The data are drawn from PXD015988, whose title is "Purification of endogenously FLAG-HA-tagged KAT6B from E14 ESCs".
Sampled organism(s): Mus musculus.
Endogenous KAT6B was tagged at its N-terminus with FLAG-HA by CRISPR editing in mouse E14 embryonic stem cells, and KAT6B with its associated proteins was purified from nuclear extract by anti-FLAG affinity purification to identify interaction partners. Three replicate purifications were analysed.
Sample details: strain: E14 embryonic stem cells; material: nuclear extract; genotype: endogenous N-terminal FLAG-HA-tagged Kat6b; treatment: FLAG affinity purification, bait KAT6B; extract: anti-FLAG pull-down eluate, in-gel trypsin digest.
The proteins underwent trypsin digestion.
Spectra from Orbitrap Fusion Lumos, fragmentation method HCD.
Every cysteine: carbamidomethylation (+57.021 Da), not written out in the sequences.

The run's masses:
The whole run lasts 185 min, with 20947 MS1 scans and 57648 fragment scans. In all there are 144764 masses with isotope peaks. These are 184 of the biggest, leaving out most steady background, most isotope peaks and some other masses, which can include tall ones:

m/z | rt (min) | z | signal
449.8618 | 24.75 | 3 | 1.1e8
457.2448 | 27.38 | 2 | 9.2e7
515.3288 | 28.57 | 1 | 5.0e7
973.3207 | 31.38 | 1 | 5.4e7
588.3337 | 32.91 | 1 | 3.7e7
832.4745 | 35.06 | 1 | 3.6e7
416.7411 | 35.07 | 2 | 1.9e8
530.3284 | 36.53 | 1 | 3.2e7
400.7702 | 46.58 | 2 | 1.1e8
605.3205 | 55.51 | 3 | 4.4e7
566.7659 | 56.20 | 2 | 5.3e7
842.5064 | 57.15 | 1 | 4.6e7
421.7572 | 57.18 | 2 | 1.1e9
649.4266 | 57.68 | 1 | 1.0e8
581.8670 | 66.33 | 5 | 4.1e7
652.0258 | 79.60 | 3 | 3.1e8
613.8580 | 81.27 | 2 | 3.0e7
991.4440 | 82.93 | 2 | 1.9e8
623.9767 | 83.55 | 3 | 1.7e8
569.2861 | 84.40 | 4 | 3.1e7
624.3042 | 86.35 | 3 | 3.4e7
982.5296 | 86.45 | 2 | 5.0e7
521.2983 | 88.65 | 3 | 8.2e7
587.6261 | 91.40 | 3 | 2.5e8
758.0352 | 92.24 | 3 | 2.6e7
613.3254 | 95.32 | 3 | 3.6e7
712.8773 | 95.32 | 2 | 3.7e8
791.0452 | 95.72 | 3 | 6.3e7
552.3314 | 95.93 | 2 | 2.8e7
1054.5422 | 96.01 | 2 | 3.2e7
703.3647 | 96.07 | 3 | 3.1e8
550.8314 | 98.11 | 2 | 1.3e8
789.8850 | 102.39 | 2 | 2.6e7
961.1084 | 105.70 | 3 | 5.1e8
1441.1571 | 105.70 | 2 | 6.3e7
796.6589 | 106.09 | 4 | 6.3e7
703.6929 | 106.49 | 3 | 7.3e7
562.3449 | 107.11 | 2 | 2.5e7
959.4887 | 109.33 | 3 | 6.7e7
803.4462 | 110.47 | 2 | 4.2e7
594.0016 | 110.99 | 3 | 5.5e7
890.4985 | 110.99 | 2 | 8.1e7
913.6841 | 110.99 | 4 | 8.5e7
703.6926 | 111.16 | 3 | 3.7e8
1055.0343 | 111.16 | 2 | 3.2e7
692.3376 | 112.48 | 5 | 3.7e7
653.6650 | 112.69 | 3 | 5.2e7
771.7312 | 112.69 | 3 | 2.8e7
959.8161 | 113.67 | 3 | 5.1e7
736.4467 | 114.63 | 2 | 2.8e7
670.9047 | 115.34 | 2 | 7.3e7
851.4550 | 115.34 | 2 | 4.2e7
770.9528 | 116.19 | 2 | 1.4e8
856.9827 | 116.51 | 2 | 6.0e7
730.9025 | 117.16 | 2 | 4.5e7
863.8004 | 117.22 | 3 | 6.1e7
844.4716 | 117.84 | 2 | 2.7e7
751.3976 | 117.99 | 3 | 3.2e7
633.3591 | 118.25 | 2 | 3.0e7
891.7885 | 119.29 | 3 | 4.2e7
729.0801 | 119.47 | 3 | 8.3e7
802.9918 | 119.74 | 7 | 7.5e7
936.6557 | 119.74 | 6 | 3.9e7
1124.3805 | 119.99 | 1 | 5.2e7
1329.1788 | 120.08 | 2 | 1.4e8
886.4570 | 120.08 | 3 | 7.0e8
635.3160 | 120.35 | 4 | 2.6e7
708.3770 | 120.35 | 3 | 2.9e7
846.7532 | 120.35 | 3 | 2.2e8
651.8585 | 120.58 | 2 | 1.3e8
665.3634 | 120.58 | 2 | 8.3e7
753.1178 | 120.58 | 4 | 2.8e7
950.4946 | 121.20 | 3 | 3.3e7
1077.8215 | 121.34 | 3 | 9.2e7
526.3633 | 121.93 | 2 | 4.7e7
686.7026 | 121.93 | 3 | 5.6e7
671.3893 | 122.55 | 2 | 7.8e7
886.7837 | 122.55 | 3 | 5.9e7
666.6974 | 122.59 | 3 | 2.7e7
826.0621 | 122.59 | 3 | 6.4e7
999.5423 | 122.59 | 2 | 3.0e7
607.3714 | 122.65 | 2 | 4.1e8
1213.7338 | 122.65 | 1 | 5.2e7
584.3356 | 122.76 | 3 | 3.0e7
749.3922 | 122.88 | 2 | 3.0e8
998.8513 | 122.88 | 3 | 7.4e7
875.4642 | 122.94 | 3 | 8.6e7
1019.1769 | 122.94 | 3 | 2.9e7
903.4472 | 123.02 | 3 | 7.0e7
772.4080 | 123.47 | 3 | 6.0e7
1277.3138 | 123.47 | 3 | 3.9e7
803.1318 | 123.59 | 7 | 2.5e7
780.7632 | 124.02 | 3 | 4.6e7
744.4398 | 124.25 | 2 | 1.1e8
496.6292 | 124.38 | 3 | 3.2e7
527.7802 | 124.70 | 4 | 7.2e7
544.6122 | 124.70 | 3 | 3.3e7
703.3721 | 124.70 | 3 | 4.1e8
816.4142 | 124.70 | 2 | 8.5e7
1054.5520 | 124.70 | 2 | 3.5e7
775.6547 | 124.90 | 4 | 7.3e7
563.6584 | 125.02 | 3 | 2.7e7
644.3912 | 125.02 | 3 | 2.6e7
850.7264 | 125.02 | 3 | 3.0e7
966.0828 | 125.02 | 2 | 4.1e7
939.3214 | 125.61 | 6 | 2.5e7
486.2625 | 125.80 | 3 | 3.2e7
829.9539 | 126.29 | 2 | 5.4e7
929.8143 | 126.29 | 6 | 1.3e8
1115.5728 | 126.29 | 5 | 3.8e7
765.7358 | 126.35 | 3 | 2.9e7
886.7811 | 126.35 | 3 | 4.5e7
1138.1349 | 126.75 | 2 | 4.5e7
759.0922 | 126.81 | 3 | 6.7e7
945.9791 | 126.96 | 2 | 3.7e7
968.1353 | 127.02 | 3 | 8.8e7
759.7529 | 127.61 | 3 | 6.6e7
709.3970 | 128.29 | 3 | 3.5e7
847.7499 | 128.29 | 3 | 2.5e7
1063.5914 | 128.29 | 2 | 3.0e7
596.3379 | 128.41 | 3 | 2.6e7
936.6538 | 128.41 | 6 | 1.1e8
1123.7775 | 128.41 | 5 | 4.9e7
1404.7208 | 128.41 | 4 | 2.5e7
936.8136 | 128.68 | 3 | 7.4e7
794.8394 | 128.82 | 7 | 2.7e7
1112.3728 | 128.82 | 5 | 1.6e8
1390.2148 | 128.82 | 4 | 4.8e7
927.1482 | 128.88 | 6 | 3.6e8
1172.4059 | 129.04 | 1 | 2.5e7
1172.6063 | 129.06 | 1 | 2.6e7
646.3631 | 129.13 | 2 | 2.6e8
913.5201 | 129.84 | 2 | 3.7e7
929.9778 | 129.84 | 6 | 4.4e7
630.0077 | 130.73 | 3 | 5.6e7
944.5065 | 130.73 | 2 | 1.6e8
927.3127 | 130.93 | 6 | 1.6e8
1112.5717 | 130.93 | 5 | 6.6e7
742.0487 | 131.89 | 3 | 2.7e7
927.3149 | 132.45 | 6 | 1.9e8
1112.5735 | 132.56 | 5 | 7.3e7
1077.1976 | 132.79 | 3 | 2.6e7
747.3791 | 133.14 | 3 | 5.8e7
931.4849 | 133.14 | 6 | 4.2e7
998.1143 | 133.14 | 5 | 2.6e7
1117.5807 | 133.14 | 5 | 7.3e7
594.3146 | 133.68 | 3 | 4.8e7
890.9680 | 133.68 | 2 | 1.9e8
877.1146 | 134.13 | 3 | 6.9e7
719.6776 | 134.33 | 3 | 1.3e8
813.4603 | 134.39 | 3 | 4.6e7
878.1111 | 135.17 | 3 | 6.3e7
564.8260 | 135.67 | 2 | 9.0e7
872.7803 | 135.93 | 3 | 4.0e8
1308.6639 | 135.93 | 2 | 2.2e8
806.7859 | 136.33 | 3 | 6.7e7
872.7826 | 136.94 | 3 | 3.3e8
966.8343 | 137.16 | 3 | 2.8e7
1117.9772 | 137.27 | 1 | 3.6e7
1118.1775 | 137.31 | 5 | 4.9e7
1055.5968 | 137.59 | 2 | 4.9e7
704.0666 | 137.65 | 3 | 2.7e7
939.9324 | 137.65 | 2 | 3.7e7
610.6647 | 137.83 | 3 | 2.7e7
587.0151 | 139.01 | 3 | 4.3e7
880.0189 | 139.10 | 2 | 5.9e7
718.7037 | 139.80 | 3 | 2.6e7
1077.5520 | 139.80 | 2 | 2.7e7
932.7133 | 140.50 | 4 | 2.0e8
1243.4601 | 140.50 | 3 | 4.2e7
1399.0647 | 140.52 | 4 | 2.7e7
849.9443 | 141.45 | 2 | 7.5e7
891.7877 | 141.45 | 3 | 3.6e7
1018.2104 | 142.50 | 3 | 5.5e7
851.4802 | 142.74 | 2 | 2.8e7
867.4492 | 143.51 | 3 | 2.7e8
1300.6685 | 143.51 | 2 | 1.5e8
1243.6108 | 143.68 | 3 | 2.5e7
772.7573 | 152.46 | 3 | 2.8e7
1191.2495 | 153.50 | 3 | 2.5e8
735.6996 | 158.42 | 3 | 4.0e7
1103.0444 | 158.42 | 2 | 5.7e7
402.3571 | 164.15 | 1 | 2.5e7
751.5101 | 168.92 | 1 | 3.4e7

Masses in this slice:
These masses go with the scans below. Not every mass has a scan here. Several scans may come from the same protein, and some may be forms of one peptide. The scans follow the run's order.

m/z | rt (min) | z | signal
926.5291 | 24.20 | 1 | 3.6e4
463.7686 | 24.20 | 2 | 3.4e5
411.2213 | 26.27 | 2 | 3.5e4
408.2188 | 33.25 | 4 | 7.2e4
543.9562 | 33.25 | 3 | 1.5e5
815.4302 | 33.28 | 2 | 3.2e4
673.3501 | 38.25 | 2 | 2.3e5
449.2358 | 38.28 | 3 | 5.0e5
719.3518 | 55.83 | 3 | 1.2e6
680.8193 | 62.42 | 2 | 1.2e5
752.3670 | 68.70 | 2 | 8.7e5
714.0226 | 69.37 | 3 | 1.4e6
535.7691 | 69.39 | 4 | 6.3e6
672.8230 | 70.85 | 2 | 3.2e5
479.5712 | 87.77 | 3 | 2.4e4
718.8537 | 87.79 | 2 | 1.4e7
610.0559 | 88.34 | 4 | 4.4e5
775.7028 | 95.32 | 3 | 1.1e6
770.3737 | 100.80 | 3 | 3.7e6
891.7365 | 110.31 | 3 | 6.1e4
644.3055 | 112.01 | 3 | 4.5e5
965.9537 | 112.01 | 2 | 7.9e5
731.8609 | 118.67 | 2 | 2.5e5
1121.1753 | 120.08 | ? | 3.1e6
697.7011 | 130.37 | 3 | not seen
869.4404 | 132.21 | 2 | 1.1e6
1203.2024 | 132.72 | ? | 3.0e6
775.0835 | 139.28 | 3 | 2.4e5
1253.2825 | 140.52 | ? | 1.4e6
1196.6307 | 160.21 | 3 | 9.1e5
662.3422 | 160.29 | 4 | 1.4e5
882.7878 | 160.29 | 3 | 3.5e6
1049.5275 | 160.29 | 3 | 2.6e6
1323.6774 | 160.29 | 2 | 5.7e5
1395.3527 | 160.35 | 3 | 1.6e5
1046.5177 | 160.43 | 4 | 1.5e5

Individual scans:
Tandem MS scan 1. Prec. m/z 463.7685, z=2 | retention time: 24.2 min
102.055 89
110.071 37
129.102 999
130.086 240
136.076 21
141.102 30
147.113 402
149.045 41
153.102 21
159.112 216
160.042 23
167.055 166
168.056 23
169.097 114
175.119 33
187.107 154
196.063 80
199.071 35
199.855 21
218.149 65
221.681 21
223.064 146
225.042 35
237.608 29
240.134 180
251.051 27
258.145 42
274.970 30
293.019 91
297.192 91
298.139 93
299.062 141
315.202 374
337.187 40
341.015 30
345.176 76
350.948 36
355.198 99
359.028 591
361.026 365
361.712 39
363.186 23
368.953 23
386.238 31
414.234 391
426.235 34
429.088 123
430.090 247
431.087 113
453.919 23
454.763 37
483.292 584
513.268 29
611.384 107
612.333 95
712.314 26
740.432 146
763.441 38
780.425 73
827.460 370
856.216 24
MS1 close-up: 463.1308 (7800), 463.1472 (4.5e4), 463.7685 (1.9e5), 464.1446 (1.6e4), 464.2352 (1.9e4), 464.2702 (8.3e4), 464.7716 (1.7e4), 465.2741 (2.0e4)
Interpretation: VSEKPAPAK
Certainty: almost certain
Source protein: DNA topoisomerase 2-alpha (Top2a, Q01320)
Peak assignments:
  147.113 y(1)
  218.149 y(2)
  315.202 y(3)
  386.238 y(4)
  483.292 y(5)
  611.384 y(6)
  740.432 y(7)
  827.460 y(8)
  414.234 y(8)^2+
  187.107 b(2)
  612.333 b(6)
  355.198 b(7)^2+
  780.425 b(8)
  129.102 y(1)-H2O
  130.086 y(1)-NH3
  297.192 y(3)-H2O
  361.712 y(7)-H2O^2+
  169.097 b(2)-H2O
  298.139 b(3)-H2O
  426.235 b(4)-H2O
  159.112 a(2)
  454.763 precursor-H2O^2+
  240.134 internal-APA
  258.145 internal-EK
  337.187 internal-PAPA
  345.176 internal-SEK
  102.055 E immonium

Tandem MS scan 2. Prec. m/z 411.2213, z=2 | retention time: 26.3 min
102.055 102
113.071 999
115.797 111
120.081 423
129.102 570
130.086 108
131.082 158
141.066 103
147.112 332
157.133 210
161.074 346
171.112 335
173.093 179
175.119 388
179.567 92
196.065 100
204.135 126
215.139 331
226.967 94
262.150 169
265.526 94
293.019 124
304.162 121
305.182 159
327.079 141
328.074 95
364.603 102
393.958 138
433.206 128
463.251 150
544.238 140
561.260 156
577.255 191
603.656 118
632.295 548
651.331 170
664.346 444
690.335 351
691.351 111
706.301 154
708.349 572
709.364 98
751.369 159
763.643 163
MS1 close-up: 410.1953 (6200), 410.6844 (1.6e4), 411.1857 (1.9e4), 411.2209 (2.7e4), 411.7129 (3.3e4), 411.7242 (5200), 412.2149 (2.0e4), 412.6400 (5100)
Interpretation: LGSTSATGK
Certainty: almost certain
Source protein: U3 small nucleolar RNA-associated protein 4 homolog (Utp4, Q8R2N2)
Peak assignments:
  147.112 y(1)
  204.135 y(2)
  305.182 y(3)
  463.251 y(5)
  651.331 y(7)
  708.349 y(8)
  171.112 b(2)
  129.102 y(1)-H2O
  130.086 y(1)-NH3
  690.335 y(8)-H2O

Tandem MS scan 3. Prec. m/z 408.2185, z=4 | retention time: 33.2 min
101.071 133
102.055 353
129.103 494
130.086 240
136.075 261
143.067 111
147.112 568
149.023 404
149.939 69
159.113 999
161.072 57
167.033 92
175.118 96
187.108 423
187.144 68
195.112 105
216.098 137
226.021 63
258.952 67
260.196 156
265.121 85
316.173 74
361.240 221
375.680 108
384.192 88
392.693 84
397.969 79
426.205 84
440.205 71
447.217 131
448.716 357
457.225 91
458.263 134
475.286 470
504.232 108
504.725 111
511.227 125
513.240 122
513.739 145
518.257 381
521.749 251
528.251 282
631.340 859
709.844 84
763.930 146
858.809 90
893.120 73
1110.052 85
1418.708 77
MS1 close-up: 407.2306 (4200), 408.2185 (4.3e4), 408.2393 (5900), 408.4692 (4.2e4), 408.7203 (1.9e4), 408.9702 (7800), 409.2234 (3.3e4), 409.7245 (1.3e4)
Interpretation: QRNEKEQELNTLK
Certainty: almost certain
Source protein: DNA topoisomerase 2-alpha (Top2a, Q01320)
Peak assignments:
  147.112 y(1)
  260.196 y(2)
  361.240 y(3)
  475.286 y(4)
  528.251 b(4)
  457.225 b(7)^2+
  521.749 b(8)^2+
  129.103 y(1)-H2O
  130.086 y(1)-NH3
  458.263 y(4)-NH3
  511.227 b(4)-NH3
  384.192 b(6)-H2O^2+
  448.716 b(7)-NH3^2+
  101.071 a(1)
  102.055 E immonium

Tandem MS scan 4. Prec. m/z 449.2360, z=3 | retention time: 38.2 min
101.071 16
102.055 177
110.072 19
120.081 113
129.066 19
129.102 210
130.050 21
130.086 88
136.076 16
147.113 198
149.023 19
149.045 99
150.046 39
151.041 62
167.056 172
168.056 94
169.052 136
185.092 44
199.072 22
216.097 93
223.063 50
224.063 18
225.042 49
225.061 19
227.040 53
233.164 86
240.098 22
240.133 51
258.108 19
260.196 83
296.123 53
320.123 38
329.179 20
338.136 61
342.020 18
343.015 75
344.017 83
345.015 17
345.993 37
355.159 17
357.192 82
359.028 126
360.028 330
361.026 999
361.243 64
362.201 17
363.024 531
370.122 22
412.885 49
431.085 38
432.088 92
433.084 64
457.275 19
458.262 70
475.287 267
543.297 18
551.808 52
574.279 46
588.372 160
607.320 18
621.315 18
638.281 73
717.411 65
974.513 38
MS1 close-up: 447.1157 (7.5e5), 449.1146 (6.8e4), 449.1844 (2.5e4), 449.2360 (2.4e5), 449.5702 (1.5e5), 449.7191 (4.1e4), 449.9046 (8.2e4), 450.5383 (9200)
Against scan 3, this peptide measures about 284.16 Da lighter. Recurring here: scan 3's y(1), y(2), y(3) and y(4).
Interpretation: NEKEQELNTLK
Certainty: almost certain
Source protein: DNA topoisomerase 2-alpha (Top2a, Q01320)
Peak assignments:
  147.113 y(1)
  260.196 y(2)
  361.243 y(3)
  475.287 y(4)
  588.372 y(5)
  717.411 y(6)
  974.513 y(8)
  551.808 y(9)^2+
  129.102 y(1)-H2O
  130.086 y(1)-NH3
  457.275 y(4)-H2O
  458.262 y(4)-NH3
  543.297 y(9)-NH3^2+
  607.320 y(10)-H2O^2+
  355.159 b(3)-NH3
  216.097 a(2)
  329.179 internal-LNT
  101.071 Q immonium
  102.055 E immonium

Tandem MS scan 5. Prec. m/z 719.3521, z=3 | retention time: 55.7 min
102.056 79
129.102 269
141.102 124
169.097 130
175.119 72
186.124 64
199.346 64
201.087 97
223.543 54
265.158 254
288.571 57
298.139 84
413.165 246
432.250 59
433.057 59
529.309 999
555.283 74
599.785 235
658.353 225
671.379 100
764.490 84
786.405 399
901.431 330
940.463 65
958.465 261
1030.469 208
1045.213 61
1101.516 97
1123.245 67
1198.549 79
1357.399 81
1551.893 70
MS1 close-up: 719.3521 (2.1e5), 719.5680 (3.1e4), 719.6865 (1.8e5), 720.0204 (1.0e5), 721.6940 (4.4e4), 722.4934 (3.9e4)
Interpretation: IKSENVEGTPAEDGAEPGSLR
Certainty: almost certain
Source protein: DNA topoisomerase 2-alpha (Top2a, Q01320)
Peak assignments:
  175.119 y(1)
  432.250 y(4)
  529.309 y(5)
  265.158 y(5)^2+
  658.353 y(6)
  786.405 y(8)
  901.431 y(9)
  1030.469 y(10)
  1101.516 y(11)
  1198.549 y(12)
  599.785 y(12)^2+
  671.379 b(6)
  958.465 b(9)
  555.283 b(5)-NH3
  940.463 b(9)-H2O
  141.102 internal-PA-CO
  169.097 internal-PA
  201.087 internal-AE
  298.139 internal-PAE
  413.165 internal-PAED
  102.056 E immonium

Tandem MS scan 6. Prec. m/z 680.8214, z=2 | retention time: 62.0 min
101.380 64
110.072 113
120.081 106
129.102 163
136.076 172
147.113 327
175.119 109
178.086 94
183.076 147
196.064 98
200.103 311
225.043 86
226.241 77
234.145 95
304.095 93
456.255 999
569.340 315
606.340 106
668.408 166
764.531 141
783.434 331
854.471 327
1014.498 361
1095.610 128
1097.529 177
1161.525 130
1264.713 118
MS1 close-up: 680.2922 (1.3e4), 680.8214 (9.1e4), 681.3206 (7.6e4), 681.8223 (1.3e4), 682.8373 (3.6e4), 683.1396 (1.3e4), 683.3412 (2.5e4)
Interpretation: AQM[Oxidation]CADVLPSPR
Certainty: almost certain
Source protein: DNA topoisomerase 2-alpha (Top2a, Q01320)
Peak assignments:
  175.119 y(1)
  456.255 y(4)
  569.340 y(5)
  668.408 y(6)
  783.434 y(7)
  854.471 y(8)
  1014.498 y(9)
  200.103 b(2)
  183.076 b(2)-NH3

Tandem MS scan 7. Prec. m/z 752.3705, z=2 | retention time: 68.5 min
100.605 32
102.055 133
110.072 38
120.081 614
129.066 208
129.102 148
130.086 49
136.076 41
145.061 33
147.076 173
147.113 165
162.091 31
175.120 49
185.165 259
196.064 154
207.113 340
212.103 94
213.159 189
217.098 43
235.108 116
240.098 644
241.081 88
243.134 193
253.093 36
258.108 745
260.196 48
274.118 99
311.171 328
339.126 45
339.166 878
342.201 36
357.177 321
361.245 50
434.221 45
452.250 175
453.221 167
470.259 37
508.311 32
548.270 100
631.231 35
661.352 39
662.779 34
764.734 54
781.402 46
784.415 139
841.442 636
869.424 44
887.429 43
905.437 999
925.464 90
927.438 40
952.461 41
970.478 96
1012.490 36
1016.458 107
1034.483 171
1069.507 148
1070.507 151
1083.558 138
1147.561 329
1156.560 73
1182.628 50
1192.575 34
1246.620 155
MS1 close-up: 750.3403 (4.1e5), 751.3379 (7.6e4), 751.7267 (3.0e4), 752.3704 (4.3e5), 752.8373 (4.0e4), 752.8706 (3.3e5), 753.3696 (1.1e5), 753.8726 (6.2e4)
Interpretation: EQVLEPM[Oxidation]LNGTEK
Certainty: almost certain
Source protein: DNA topoisomerase 2-alpha (Top2a, Q01320)
Peak assignments:
  147.113 y(1)
  434.221 y(4)
  548.270 y(5)
  661.352 y(6)
  905.437 y(8)
  453.221 y(8)^2+
  1034.483 y(9)
  1147.561 y(10)
  1246.620 y(11)
  258.108 b(2)
  357.177 b(3)
  470.259 b(4)
  1070.507 b(9)
  129.102 y(1)-H2O
  130.086 y(1)-NH3
  841.442 y(8)-CH4SO
  887.429 y(8)-H2O
  970.478 y(9)-CH4SO
  1016.458 y(9)-H2O
  1083.558 y(10)-CH4SO
  1182.628 y(11)-CH4SO
  240.098 b(2)-H2O
  241.081 b(2)-NH3
  339.166 b(3)-H2O
  452.250 b(4)-H2O
  102.055 a(1)
  185.165 internal-VL-CO
  213.159 internal-VL
  243.134 internal-LE
  342.201 internal-VLE

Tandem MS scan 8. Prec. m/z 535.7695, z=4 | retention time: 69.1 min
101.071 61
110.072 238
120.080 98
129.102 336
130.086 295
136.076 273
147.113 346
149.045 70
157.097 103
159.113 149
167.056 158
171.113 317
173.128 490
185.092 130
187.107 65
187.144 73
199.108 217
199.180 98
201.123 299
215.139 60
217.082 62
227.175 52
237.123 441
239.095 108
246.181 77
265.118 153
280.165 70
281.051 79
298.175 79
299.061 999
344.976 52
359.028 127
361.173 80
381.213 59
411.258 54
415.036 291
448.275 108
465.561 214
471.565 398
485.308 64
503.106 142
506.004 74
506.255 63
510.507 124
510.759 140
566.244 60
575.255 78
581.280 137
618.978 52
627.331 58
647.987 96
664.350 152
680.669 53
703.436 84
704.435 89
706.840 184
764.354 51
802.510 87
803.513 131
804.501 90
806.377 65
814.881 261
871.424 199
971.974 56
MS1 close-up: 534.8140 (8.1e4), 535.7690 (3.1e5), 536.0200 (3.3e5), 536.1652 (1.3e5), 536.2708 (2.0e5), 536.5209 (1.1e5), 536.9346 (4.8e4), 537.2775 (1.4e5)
Interpretation: TPSLITDYREYHTDTTVK
Certainty: almost certain
Source protein: DNA topoisomerase 2-alpha (Top2a, Q01320)
Peak assignments:
  147.113 y(1)
  246.181 y(2)
  448.275 y(4)
  664.350 y(6)
  706.840 y(11)^2+
  471.565 y(11)^3+
  764.354 y(12)^2+
  814.881 y(13)^2+
  871.424 y(14)^2+
  581.280 y(14)^3+
  618.978 y(15)^3+
  647.987 y(16)^3+
  510.507 y(17)^4+
  199.108 b(2)
  129.102 y(1)-H2O
  130.086 y(1)-NH3
  381.213 b(4)-H2O
  171.113 a(2)
  280.165 internal-PSL-H2O
  298.175 internal-PSL
  411.258 internal-PSLI
  627.331 internal-PSLITD
  110.072 H immonium
  136.076 Y immonium
  510.759 y(17)^4+ isotope

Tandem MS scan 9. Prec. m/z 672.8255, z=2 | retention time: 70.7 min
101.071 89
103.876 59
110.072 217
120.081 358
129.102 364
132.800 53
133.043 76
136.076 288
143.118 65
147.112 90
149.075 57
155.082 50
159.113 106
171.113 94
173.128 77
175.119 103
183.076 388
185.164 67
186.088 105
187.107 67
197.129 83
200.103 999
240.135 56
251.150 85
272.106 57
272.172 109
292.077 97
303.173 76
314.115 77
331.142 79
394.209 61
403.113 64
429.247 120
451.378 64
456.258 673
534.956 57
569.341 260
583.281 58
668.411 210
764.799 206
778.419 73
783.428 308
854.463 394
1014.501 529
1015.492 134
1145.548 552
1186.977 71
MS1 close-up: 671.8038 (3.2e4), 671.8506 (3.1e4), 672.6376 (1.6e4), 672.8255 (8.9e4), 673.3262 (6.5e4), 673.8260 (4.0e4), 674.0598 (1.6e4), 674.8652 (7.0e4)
Compared with scan 6, the neutral mass is about 15.99 Da lighter. Shared peaks include scan 6's b(2), y(1), y(4), y(5), y(6), y(7), y(8) and y(9).
Interpretation: AQMCADVLPSPR
Certainty: almost certain
Source protein: DNA topoisomerase 2-alpha (Top2a, Q01320)
Peak assignments:
  175.119 y(1)
  272.172 y(2)
  456.258 y(4)
  569.341 y(5)
  668.411 y(6)
  783.428 y(7)
  854.463 y(8)
  1014.501 y(9)
  1145.548 y(10)
  200.103 b(2)
  331.142 b(3)
  183.076 b(2)-NH3
  314.115 b(3)-NH3
  292.077 internal-MC
  101.071 Q immonium
  133.043 C(cam) immonium

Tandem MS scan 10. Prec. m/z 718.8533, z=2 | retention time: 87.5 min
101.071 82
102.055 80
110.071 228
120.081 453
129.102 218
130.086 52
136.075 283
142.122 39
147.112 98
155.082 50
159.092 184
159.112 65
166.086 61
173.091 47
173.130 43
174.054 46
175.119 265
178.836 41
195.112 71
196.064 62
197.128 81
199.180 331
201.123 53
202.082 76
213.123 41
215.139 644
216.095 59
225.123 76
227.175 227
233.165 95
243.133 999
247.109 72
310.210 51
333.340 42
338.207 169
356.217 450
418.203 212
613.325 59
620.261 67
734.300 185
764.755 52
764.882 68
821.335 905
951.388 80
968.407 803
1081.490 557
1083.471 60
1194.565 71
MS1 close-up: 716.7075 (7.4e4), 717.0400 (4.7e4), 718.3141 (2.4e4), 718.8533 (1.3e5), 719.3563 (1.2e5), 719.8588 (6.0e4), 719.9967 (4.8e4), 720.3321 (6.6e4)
Interpretation: ELILFSNSDNER
Certainty: almost certain
Source protein: DNA topoisomerase 2-alpha (Top2a, Q01320) (or a close relative)
Peak assignments:
  175.119 y(1)
  418.203 y(3)
  620.261 y(5)
  734.300 y(6)
  821.335 y(7)
  968.407 y(8)
  1081.490 y(9)
  1194.565 y(10)
  243.133 b(2)
  356.217 b(3)
  951.388 y(8)-NH3
  225.123 b(2)-H2O
  338.207 b(3)-H2O
  102.055 a(1)
  215.139 a(2)
  199.180 internal-LI-CO
  202.082 internal-SN
  227.175 internal-LI
  120.081 F immonium

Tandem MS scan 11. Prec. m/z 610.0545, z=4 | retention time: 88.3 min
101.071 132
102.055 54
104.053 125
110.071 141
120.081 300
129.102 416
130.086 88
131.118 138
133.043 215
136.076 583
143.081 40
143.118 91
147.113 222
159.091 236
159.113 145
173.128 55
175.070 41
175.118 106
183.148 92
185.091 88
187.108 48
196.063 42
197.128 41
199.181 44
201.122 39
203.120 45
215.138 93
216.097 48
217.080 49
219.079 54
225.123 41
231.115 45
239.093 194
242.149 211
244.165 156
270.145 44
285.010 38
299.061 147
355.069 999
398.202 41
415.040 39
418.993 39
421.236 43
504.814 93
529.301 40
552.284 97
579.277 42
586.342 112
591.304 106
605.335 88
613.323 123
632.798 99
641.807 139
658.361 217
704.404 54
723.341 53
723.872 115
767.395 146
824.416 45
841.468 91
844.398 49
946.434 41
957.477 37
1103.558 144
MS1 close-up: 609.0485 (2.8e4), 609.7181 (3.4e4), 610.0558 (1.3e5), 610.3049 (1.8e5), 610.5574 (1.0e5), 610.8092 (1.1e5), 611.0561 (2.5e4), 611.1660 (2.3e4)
Interpretation: LQSSLTCNSMVLFDHVGCLKK
Certainty: almost certain
Source protein: DNA topoisomerase 2-alpha (Top2a, Q01320)
Peak assignments:
  147.113 y(1)
  605.335 y(5)
  704.404 y(6)
  841.468 y(7)
  421.236 y(7)^2+
  1103.558 y(9)
  552.284 y(9)^2+
  658.361 y(11)^2+
  723.872 y(12)^2+
  767.395 y(13)^2+
  824.416 y(14)^2+
  242.149 b(2)
  529.301 b(5)
  129.102 y(1)-H2O
  130.086 y(1)-NH3
  946.434 y(16)-NH3^2+
  225.123 b(2)-NH3
  398.202 b(4)-H2O
  613.323 b(6)-NH3
  101.071 Q immonium
  104.053 M immonium
  110.071 H immonium
  120.081 F immonium
  133.043 C(cam) immonium

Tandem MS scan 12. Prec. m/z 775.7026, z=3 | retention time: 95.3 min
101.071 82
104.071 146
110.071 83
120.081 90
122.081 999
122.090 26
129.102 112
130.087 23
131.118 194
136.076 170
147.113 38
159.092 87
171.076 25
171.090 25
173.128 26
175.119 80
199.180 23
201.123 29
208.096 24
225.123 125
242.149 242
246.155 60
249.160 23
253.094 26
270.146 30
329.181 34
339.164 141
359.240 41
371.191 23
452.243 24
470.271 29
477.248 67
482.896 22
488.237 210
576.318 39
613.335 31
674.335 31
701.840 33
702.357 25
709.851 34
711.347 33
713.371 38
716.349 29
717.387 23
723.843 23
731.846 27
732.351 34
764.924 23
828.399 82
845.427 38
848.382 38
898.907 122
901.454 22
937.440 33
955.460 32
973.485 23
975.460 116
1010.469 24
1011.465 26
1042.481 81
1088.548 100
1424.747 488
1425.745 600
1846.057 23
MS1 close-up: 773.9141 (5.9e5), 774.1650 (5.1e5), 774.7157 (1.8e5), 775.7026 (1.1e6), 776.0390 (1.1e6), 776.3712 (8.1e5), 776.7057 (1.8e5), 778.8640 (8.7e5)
Relative to scan 11, this peptide measures about 112.10 Da lighter. Shared peaks include that scan's b(2) and y(1). Moved by the same mass, divided by the ion's charge: that scan's y(13)^2+ to 711.347 (y(12)^2+ here).
Interpretation: LQSSLTCNSM[Oxidation]VLFDHVGCLK
Certainty: almost certain
Source protein: DNA topoisomerase 2-alpha (Top2a, Q01320)
Peak assignments:
  147.113 y(1)
  477.248 y(4)
  576.318 y(5)
  713.371 y(6)
  828.399 y(7)
  975.460 y(8)
  488.237 y(8)^2+
  1088.548 y(9)
  711.347 y(12)^2+
  848.382 y(14)^2+
  898.907 y(15)^2+
  1042.481 y(18)^2+
  242.149 b(2)
  329.181 b(3)
  129.102 y(1)-H2O
  130.087 y(1)-NH3
  122.090 y(2)-NH3^2+
  225.123 b(2)-NH3
  101.071 Q immonium
  110.071 H immonium
  120.081 F immonium

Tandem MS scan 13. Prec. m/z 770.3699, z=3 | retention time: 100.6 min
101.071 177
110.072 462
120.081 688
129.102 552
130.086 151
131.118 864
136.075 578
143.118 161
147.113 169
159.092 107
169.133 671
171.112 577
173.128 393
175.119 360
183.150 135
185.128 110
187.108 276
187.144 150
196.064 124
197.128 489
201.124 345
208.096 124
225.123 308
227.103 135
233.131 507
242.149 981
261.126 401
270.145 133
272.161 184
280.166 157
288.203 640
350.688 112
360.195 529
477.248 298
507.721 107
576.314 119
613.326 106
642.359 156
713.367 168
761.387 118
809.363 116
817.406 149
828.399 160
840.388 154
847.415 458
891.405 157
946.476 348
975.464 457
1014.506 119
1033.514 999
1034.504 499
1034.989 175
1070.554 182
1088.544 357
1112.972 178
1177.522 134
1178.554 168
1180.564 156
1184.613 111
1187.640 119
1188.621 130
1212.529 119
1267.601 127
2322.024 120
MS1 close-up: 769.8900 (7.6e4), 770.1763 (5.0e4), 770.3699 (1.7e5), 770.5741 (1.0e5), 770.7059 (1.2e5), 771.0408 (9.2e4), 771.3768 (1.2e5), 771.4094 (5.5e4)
Against scan 12, the neutral mass is about 16.00 Da lighter. The peaks in common include that scan's b(2), y(1), y(4), y(5), y(6), y(7), y(8) and y(9). Shifted by that mass, divided by the ion's charge: that scan's y(14)^2+ to 840.388.
Interpretation: LQSSLTCNSMVLFDHVGCLK
Certainty: almost certain
Source protein: DNA topoisomerase 2-alpha (Top2a, Q01320)
Peak assignments:
  147.113 y(1)
  477.248 y(4)
  576.314 y(5)
  713.367 y(6)
  828.399 y(7)
  975.464 y(8)
  1088.544 y(9)
  840.388 y(14)^2+
  242.149 b(2)
  129.102 y(1)-H2O
  130.086 y(1)-NH3
  1070.554 y(9)-H2O
  225.123 b(2)-NH3
  613.326 b(6)-NH3
  101.071 Q immonium
  110.072 H immonium
  120.081 F immonium

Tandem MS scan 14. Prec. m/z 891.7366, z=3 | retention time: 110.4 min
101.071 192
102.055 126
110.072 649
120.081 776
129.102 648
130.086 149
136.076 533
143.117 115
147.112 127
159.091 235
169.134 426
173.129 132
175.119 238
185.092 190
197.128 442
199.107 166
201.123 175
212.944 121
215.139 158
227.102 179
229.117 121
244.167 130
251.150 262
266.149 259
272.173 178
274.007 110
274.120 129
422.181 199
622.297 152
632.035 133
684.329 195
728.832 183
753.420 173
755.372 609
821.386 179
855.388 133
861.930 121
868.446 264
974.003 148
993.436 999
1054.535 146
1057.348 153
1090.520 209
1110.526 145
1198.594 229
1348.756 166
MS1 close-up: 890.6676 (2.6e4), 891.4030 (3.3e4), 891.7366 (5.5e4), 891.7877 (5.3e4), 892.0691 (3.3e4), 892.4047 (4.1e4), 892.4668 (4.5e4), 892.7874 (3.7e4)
Interpretation: GPENIICSCVSPCGSWIAYSTASR via the M+1 peak
Certainty: highly likely
Source protein: U3 small nucleolar RNA-associated protein 4 homolog (Utp4, Q8R2N2)
Peak assignments:
  175.119 y(1)
  684.329 y(6)
  755.372 y(7)
  868.446 y(8)
  1054.535 y(9)
  1198.594 y(11)
  821.386 y(15)^2+
  102.055 E immonium
  136.076 Y immonium
  159.091 W immonium

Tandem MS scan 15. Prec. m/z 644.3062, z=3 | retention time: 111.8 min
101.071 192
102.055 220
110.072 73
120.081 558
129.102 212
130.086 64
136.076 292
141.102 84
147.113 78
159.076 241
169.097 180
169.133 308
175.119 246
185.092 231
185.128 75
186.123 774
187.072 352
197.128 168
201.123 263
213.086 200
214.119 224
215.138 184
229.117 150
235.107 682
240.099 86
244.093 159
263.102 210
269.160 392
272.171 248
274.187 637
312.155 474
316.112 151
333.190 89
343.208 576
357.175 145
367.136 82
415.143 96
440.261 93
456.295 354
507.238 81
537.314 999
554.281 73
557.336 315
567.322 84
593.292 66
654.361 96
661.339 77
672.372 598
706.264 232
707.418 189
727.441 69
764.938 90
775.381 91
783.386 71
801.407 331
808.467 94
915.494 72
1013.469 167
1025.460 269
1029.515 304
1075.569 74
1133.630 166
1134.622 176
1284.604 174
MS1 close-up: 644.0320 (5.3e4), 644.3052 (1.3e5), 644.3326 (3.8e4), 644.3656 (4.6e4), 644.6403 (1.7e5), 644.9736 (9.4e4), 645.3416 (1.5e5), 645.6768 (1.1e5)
Interpretation: GEEQDFPVDLEDTIAPR
Certainty: almost certain
Source protein: DNA topoisomerase 2-alpha (Top2a, Q01320)
Peak assignments:
  175.119 y(1)
  272.171 y(2)
  343.208 y(3)
  456.295 y(4)
  557.336 y(5)
  672.372 y(6)
  801.407 y(7)
  1029.515 y(9)
  187.072 b(2)
  316.112 b(3)
  706.264 b(6)
  654.361 y(6)-H2O
  783.386 y(7)-H2O
  159.076 a(2)
  312.155 internal-PVD
  554.281 internal-PVDLE
  101.071 Q immonium
  102.055 E immonium
  120.081 F immonium

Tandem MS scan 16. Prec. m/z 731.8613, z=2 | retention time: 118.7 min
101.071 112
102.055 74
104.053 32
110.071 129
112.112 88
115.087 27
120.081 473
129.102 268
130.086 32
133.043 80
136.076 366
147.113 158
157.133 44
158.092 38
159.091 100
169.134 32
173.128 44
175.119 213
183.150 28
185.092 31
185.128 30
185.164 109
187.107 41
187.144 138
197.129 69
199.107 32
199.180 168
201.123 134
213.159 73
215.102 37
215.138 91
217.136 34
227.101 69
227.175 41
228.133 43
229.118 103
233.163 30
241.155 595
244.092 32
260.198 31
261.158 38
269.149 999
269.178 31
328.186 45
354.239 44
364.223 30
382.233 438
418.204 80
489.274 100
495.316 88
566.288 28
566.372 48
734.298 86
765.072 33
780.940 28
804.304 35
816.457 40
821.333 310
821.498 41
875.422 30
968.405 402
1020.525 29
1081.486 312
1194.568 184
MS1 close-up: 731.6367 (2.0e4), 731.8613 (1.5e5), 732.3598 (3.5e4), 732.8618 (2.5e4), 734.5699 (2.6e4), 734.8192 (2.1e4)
Compared with scan 10, this peptide measures about 26.02 Da heavier. Shared peaks include that scan's y(1), y(3), y(6), y(7), y(8), y(9) and y(10). Shifted by that mass: that scan's b(2) to 269.149, b(3) to 382.233.
Interpretation: [Delta:H(2)C(2)]-ELILFSNSDNER
Certainty: highly likely
Source protein: DNA topoisomerase 2-alpha (Top2a, Q01320) (or a close relative)
Peak assignments:
  175.119 y(1)
  418.204 y(3)
  734.298 y(6)
  821.333 y(7)
  968.405 y(8)
  1081.486 y(9)
  1194.568 y(10)
  269.149 b(2)
  382.233 b(3)
  495.316 b(4)
  158.092 y(1)-NH3
  804.304 y(7)-NH3
  364.223 b(3)-H2O
  241.155 a(2)
  354.239 a(3)
  199.180 internal-LI-CO
  227.175 internal-LI
  233.163 internal-LF-CO
  244.092 internal-NE
  261.158 internal-LF
  102.055 E immonium
  120.081 F immonium

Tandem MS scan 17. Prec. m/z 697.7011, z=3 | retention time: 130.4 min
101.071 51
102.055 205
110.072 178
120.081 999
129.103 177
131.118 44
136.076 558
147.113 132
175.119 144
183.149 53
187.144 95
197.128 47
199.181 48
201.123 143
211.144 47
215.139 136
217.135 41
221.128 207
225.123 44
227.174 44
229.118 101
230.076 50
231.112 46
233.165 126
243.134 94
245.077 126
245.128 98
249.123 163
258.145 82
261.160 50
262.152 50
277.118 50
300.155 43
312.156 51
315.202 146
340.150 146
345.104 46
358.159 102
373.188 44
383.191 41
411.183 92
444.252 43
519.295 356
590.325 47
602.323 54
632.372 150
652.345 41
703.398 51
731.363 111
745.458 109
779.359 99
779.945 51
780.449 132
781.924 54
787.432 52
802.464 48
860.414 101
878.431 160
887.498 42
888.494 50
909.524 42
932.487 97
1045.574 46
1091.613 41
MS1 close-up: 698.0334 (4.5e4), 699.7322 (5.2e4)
Interpretation: EDLAVFIEELEVVEAKEK via the M+1 peak
Certainty: highly likely
Source protein: DNA topoisomerase 2-alpha (Top2a, Q01320)
Peak assignments:
  147.113 y(1)
  703.398 y(6)
  802.464 y(7)
  781.924 y(13)^2+
  245.077 b(2)
  358.159 b(3)
  129.103 y(1)-H2O
  258.145 y(2)-H2O
  340.150 b(3)-H2O
  411.183 b(4)-H2O
  102.055 a(1)
  300.155 internal-DLA
  120.081 F immonium

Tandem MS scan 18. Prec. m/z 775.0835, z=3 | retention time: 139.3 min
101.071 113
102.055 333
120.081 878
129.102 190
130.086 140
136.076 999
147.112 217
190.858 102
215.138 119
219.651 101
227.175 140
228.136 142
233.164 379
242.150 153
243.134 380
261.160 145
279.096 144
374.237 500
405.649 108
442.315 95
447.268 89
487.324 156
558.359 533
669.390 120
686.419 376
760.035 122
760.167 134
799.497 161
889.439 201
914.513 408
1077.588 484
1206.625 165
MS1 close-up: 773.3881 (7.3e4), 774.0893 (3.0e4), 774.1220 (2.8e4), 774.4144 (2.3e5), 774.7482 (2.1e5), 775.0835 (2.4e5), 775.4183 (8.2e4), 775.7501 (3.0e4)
Interpretation: LFSAGLNGEILEYDLQALNIK via the M+2 peak
Certainty: almost certain
Source protein: U3 small nucleolar RNA-associated protein 4 homolog (Utp4, Q8R2N2)
Peak assignments:
  147.112 y(1)
  374.237 y(3)
  487.324 y(4)
  558.359 y(5)
  686.419 y(6)
  799.497 y(7)
  914.513 y(8)
  1077.588 y(9)
  1206.625 y(10)
  261.160 b(2)
  889.439 b(9)
  129.102 y(1)-H2O
  130.086 y(1)-NH3
  669.390 y(6)-NH3
  233.164 a(2)
  215.138 internal-EI-CO
  227.175 internal-IL
  228.136 internal-LN
  242.150 internal-LQ
  243.134 internal-EI
  279.096 internal-YD
  101.071 Q immonium
  102.055 E immonium
  120.081 F immonium
  136.076 Y immonium

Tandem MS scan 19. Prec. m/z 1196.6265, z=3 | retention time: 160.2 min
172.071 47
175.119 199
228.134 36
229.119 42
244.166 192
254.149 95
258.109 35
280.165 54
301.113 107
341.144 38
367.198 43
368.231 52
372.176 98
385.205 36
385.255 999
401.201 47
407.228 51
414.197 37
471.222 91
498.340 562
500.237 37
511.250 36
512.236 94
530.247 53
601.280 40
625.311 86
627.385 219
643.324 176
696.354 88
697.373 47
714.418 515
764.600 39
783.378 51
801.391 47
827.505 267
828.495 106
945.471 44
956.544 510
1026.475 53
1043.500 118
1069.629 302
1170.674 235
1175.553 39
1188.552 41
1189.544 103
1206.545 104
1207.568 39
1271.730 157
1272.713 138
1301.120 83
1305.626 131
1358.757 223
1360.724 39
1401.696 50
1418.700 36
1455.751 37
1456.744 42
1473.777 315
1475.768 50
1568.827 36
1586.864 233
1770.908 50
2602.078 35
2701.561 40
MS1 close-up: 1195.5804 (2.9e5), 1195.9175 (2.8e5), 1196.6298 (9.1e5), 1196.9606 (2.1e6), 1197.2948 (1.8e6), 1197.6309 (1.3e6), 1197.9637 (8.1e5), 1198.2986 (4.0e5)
Interpretation: GTIEELASNQYVINGEVAILDSTTIEISELPIR
Certainty: almost certain
Source protein: DNA topoisomerase 2-alpha (Top2a, Q01320)
Peak assignments:
  175.119 y(1)
  385.255 y(3)
  498.340 y(4)
  627.385 y(5)
  714.418 y(6)
  827.505 y(7)
  956.544 y(8)
  1069.629 y(9)
  1170.674 y(10)
  1271.730 y(11)
  1358.757 y(12)
  1473.777 y(13)
  1586.864 y(14)
  401.201 b(4)
  530.247 b(5)
  643.324 b(6)
  801.391 b(8)
  1043.500 b(10)
  1206.545 b(11)
  1305.626 b(12)
  1418.700 b(13)
  368.231 y(3)-NH3
  1455.751 y(13)-H2O
  1456.744 y(13)-NH3
  1568.827 y(14)-H2O
  254.149 b(3)-H2O
  512.236 b(5)-H2O
  625.311 b(6)-H2O
  696.354 b(7)-H2O
  783.378 b(8)-H2O
  1026.475 b(10)-NH3
  1188.552 b(11)-H2O
  1189.544 b(11)-NH3
  1401.696 b(13)-NH3
  244.166 a(3)
  172.071 internal-NG
  228.134 internal-IN
  229.119 internal-EV
  301.113 internal-NGE
  372.176 internal-IEE
  414.197 internal-INGE

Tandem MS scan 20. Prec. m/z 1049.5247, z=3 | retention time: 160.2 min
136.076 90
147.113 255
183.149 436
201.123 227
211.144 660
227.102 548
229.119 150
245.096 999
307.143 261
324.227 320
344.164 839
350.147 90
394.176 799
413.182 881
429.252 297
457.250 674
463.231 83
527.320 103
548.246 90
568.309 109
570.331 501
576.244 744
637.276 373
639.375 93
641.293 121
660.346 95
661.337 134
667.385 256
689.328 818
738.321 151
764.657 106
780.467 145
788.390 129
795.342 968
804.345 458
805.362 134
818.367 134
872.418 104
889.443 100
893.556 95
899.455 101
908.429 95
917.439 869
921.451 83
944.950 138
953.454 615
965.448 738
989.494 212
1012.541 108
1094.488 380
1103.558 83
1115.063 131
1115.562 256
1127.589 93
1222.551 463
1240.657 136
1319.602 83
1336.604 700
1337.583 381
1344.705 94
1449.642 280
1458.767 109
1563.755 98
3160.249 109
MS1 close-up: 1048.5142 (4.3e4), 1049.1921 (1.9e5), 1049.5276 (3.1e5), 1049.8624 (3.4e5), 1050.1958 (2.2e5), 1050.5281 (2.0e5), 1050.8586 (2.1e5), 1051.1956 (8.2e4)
Interpretation: VEPEWYIPIIPM[Oxidation]VLIN[Deamidated]GAEGIGTGWSCK
Certainty: about even
Other possibilities: VEPEWYIPIIPM[Oxidation]VLINGAEGIGTGWSCK via the M+1 peak - about even
Source protein: DNA topoisomerase 2-alpha (Top2a, Q01320)
Peak assignments under the best match:
  147.113 y(1)
  307.143 y(2)
  394.176 y(3)
  637.276 y(5)
  738.321 y(6)
  795.342 y(7)
  908.429 y(8)
  965.448 y(9)
  1094.488 y(10)
  1222.551 y(12)
  1337.583 y(13)
  1563.755 y(15)
  1115.562 y(21)^2+
  229.119 b(2)
  641.293 b(5)
  804.345 b(6)
  917.439 b(7)
  1127.589 b(9)
  1240.657 b(10)
  944.950 y(18)-H2O^2+
  201.123 a(2)
  889.443 a(7)
  324.227 internal-IPI
  344.164 internal-PM[Oxidation]V
  413.182 internal-PEW
  457.250 internal-IPM[Oxidation]V
  463.231 internal-WYI
  570.331 internal-PM[Oxidation]VLI
  576.244 internal-PEWY
  667.385 internal-PIIPM[Oxidation]V
  689.328 internal-PEWYI
  136.076 Y immonium

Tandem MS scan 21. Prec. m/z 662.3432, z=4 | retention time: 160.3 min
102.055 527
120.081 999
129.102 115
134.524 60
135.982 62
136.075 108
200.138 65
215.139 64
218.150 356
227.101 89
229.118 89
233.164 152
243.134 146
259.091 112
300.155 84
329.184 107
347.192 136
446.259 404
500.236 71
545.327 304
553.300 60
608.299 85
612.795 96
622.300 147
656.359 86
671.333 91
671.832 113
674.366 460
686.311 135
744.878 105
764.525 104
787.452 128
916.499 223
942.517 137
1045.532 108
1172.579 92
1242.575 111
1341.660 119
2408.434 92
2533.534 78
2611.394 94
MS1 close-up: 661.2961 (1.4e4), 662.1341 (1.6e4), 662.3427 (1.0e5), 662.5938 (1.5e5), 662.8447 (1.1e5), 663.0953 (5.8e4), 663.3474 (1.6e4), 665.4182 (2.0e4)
Interpretation: SPSDLWKEDLAVFIEELEVVEAK
Certainty: almost certain
Source protein: DNA topoisomerase 2-alpha (Top2a, Q01320)
Peak assignments:
  218.150 y(2)
  347.192 y(3)
  446.259 y(4)
  545.327 y(5)
  674.366 y(6)
  787.452 y(7)
  916.499 y(8)
  1045.532 y(9)
  500.236 b(5)
  686.311 b(6)
  1242.575 b(11)
  1341.660 b(12)
  671.333 b(12)^2+
  744.878 b(13)^2+
  129.102 y(1)-H2O
  200.138 y(2)-H2O
  329.184 y(3)-H2O
  656.359 y(6)-H2O
  612.795 b(11)-H2O^2+
  215.139 internal-IE-CO
  229.118 internal-DL
  243.134 internal-IE
  259.091 internal-EE
  300.155 internal-DLA
  102.055 E immonium
  120.081 F immonium
  671.832 b(12)^2+ isotope

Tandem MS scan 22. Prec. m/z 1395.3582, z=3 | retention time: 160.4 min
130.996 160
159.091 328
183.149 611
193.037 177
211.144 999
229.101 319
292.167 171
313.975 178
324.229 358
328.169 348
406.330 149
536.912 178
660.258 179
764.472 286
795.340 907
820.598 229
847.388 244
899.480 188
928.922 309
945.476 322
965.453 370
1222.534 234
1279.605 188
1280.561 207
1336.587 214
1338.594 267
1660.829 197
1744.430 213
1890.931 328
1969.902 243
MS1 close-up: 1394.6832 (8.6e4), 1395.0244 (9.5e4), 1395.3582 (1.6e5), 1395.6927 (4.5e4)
Interpretation: FLYDDNQRVEPEWYIPIIPMVLINGAEGIGTGWSCK via the M+3 peak
Certainty: about even
Other possibilities: FLYDDN[Deamidated]QRVEPEWYIPIIPMVLINGAEGIGTGWSCK via the M+2 peak - less likely
Source protein: DNA topoisomerase 2-alpha (Top2a, Q01320), if the peptide is right
Peak assignments under the best match:
  795.340 y(7)
  965.453 y(9)
  1222.534 y(12)
  1336.587 y(13)
  945.476 y(18)^2+
  1280.561 b(10)
  324.229 internal-IPI
  328.169 internal-PMV
  159.091 W immonium

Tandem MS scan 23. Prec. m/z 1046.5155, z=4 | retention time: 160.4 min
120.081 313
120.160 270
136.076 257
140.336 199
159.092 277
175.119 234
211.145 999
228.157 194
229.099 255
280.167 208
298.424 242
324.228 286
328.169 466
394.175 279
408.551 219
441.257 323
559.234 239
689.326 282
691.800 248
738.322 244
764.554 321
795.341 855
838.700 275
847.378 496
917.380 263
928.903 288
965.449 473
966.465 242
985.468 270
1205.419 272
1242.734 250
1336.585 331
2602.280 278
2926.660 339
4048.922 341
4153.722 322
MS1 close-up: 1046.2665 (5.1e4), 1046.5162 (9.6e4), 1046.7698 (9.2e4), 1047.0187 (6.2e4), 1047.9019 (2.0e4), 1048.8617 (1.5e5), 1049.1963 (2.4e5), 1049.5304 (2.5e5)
Interpretation: FLYDDN[Deamidated]QRVEPEWYIPIIPMVLINGAEGIGTGWSCK via the M+1 peak
Certainty: about even
Other possibilities: FLYDDNQ[Deamidated]RVEPEWYIPIIPMVLINGAEGIGTGWSCK via the M+1 peak - less likely; FLYDDNQRVEPEWYIPIIPMVLINGAEGIGTGWSCK via the M+2 peak - less likely
Source protein: DNA topoisomerase 2-alpha (Top2a, Q01320), if the peptide is right
Peak assignments under the best match:
  394.175 y(3)
  738.322 y(6)
  795.341 y(7)
  965.449 y(9)
  1336.585 y(13)
  847.378 b(13)^2+
  928.903 b(14)^2+
  985.468 b(15)^2+
  2602.280 b(21)-H2O
  324.228 internal-IPI
  328.169 internal-PMV
  689.326 internal-PEWYI
  120.081 F immonium
  136.076 Y immonium
  159.092 W immonium

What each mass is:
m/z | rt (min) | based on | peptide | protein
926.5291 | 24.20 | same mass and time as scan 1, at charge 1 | VSEKPAPAK | Top2a
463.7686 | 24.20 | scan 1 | VSEKPAPAK | Top2a
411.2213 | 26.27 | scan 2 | LGSTSATGK | Utp4
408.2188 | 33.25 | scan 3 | QRNEKEQELNTLK | Top2a
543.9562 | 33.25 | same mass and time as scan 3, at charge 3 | QRNEKEQELNTLK | Top2a
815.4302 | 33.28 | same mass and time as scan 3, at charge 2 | QRNEKEQELNTLK | Top2a
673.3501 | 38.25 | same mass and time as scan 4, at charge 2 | NEKEQELNTLK | Top2a
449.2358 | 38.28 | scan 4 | NEKEQELNTLK | Top2a
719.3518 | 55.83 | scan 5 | IKSENVEGTPAEDGAEPGSLR | Top2a
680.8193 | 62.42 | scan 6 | AQM[Oxidation]CADVLPSPR | Top2a
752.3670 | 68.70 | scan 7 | EQVLEPM[Oxidation]LNGTEK | Top2a
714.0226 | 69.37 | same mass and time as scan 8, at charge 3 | TPSLITDYREYHTDTTVK | Top2a
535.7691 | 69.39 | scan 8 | TPSLITDYREYHTDTTVK | Top2a
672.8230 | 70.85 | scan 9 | AQMCADVLPSPR | Top2a
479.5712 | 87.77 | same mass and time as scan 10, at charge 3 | ELILFSNSDNER | Top2a (or a close relative)
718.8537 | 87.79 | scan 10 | ELILFSNSDNER | Top2a (or a close relative)
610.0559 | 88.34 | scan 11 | LQSSLTCNSMVLFDHVGCLKK | Top2a
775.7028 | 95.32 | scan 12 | LQSSLTCNSM[Oxidation]VLFDHVGCLK | Top2a
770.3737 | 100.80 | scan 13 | LQSSLTCNSMVLFDHVGCLK | Top2a
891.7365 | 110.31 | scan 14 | GPENIICSCVSPCGSWIAYSTASR via the M+1 peak | Utp4
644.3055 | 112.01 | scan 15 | GEEQDFPVDLEDTIAPR | Top2a
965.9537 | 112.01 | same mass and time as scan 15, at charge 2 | GEEQDFPVDLEDTIAPR | Top2a
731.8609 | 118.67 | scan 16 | [Delta:H(2)C(2)]-ELILFSNSDNER | Top2a (or a close relative)
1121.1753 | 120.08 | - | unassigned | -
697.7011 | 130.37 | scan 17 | EDLAVFIEELEVVEAKEK via the M+1 peak | Top2a
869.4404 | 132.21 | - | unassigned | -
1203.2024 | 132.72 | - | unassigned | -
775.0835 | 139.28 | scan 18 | LFSAGLNGEILEYDLQALNIK via the M+2 peak | Utp4
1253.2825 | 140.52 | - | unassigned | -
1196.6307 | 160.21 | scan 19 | GTIEELASNQYVINGEVAILDSTTIEISELPIR | Top2a
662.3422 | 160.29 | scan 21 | SPSDLWKEDLAVFIEELEVVEAK | Top2a
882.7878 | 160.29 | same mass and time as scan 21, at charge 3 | SPSDLWKEDLAVFIEELEVVEAK | Top2a
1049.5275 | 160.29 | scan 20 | VEPEWYIPIIPM[Oxidation]VLIN[Deamidated]GAEGIGTGWSCK (uncertain) | Top2a
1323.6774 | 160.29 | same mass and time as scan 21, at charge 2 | SPSDLWKEDLAVFIEELEVVEAK | Top2a
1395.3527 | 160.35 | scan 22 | FLYDDNQRVEPEWYIPIIPMVLINGAEGIGTGWSCK via the M+3 peak (uncertain) | Top2a, if the peptide is right
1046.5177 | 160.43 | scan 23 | FLYDDN[Deamidated]QRVEPEWYIPIIPMVLINGAEGIGTGWSCK via the M+1 peak (only a guess) | Top2a, if the peptide is right

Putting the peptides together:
- Scans 1, 3, 4, 5, 6, 7, 8, 9, 10, 11, 12, 13, 15, 16, 17, 19, 20 and 21: 15 peptides of DNA topoisomerase 2-alpha (Top2a, Q01320). These scans cover residues 701-712, 835-862, 896-928, 936-966, 990-1010, 1144-1156, 1159-1183, 1202-1213, 1237-1257, 1447-1455 and 1489-1505 of its 1528 residues. 1 of the peptides could also come from a close relative. Scans 22 and 23 may belong here too.
- Scans 2, 14 and 18: 3 peptides of U3 small nucleolar RNA-associated protein 4 homolog (Utp4, Q8R2N2). These scans cover residues 74-94, 360-368 and 389-412 of its 686 residues.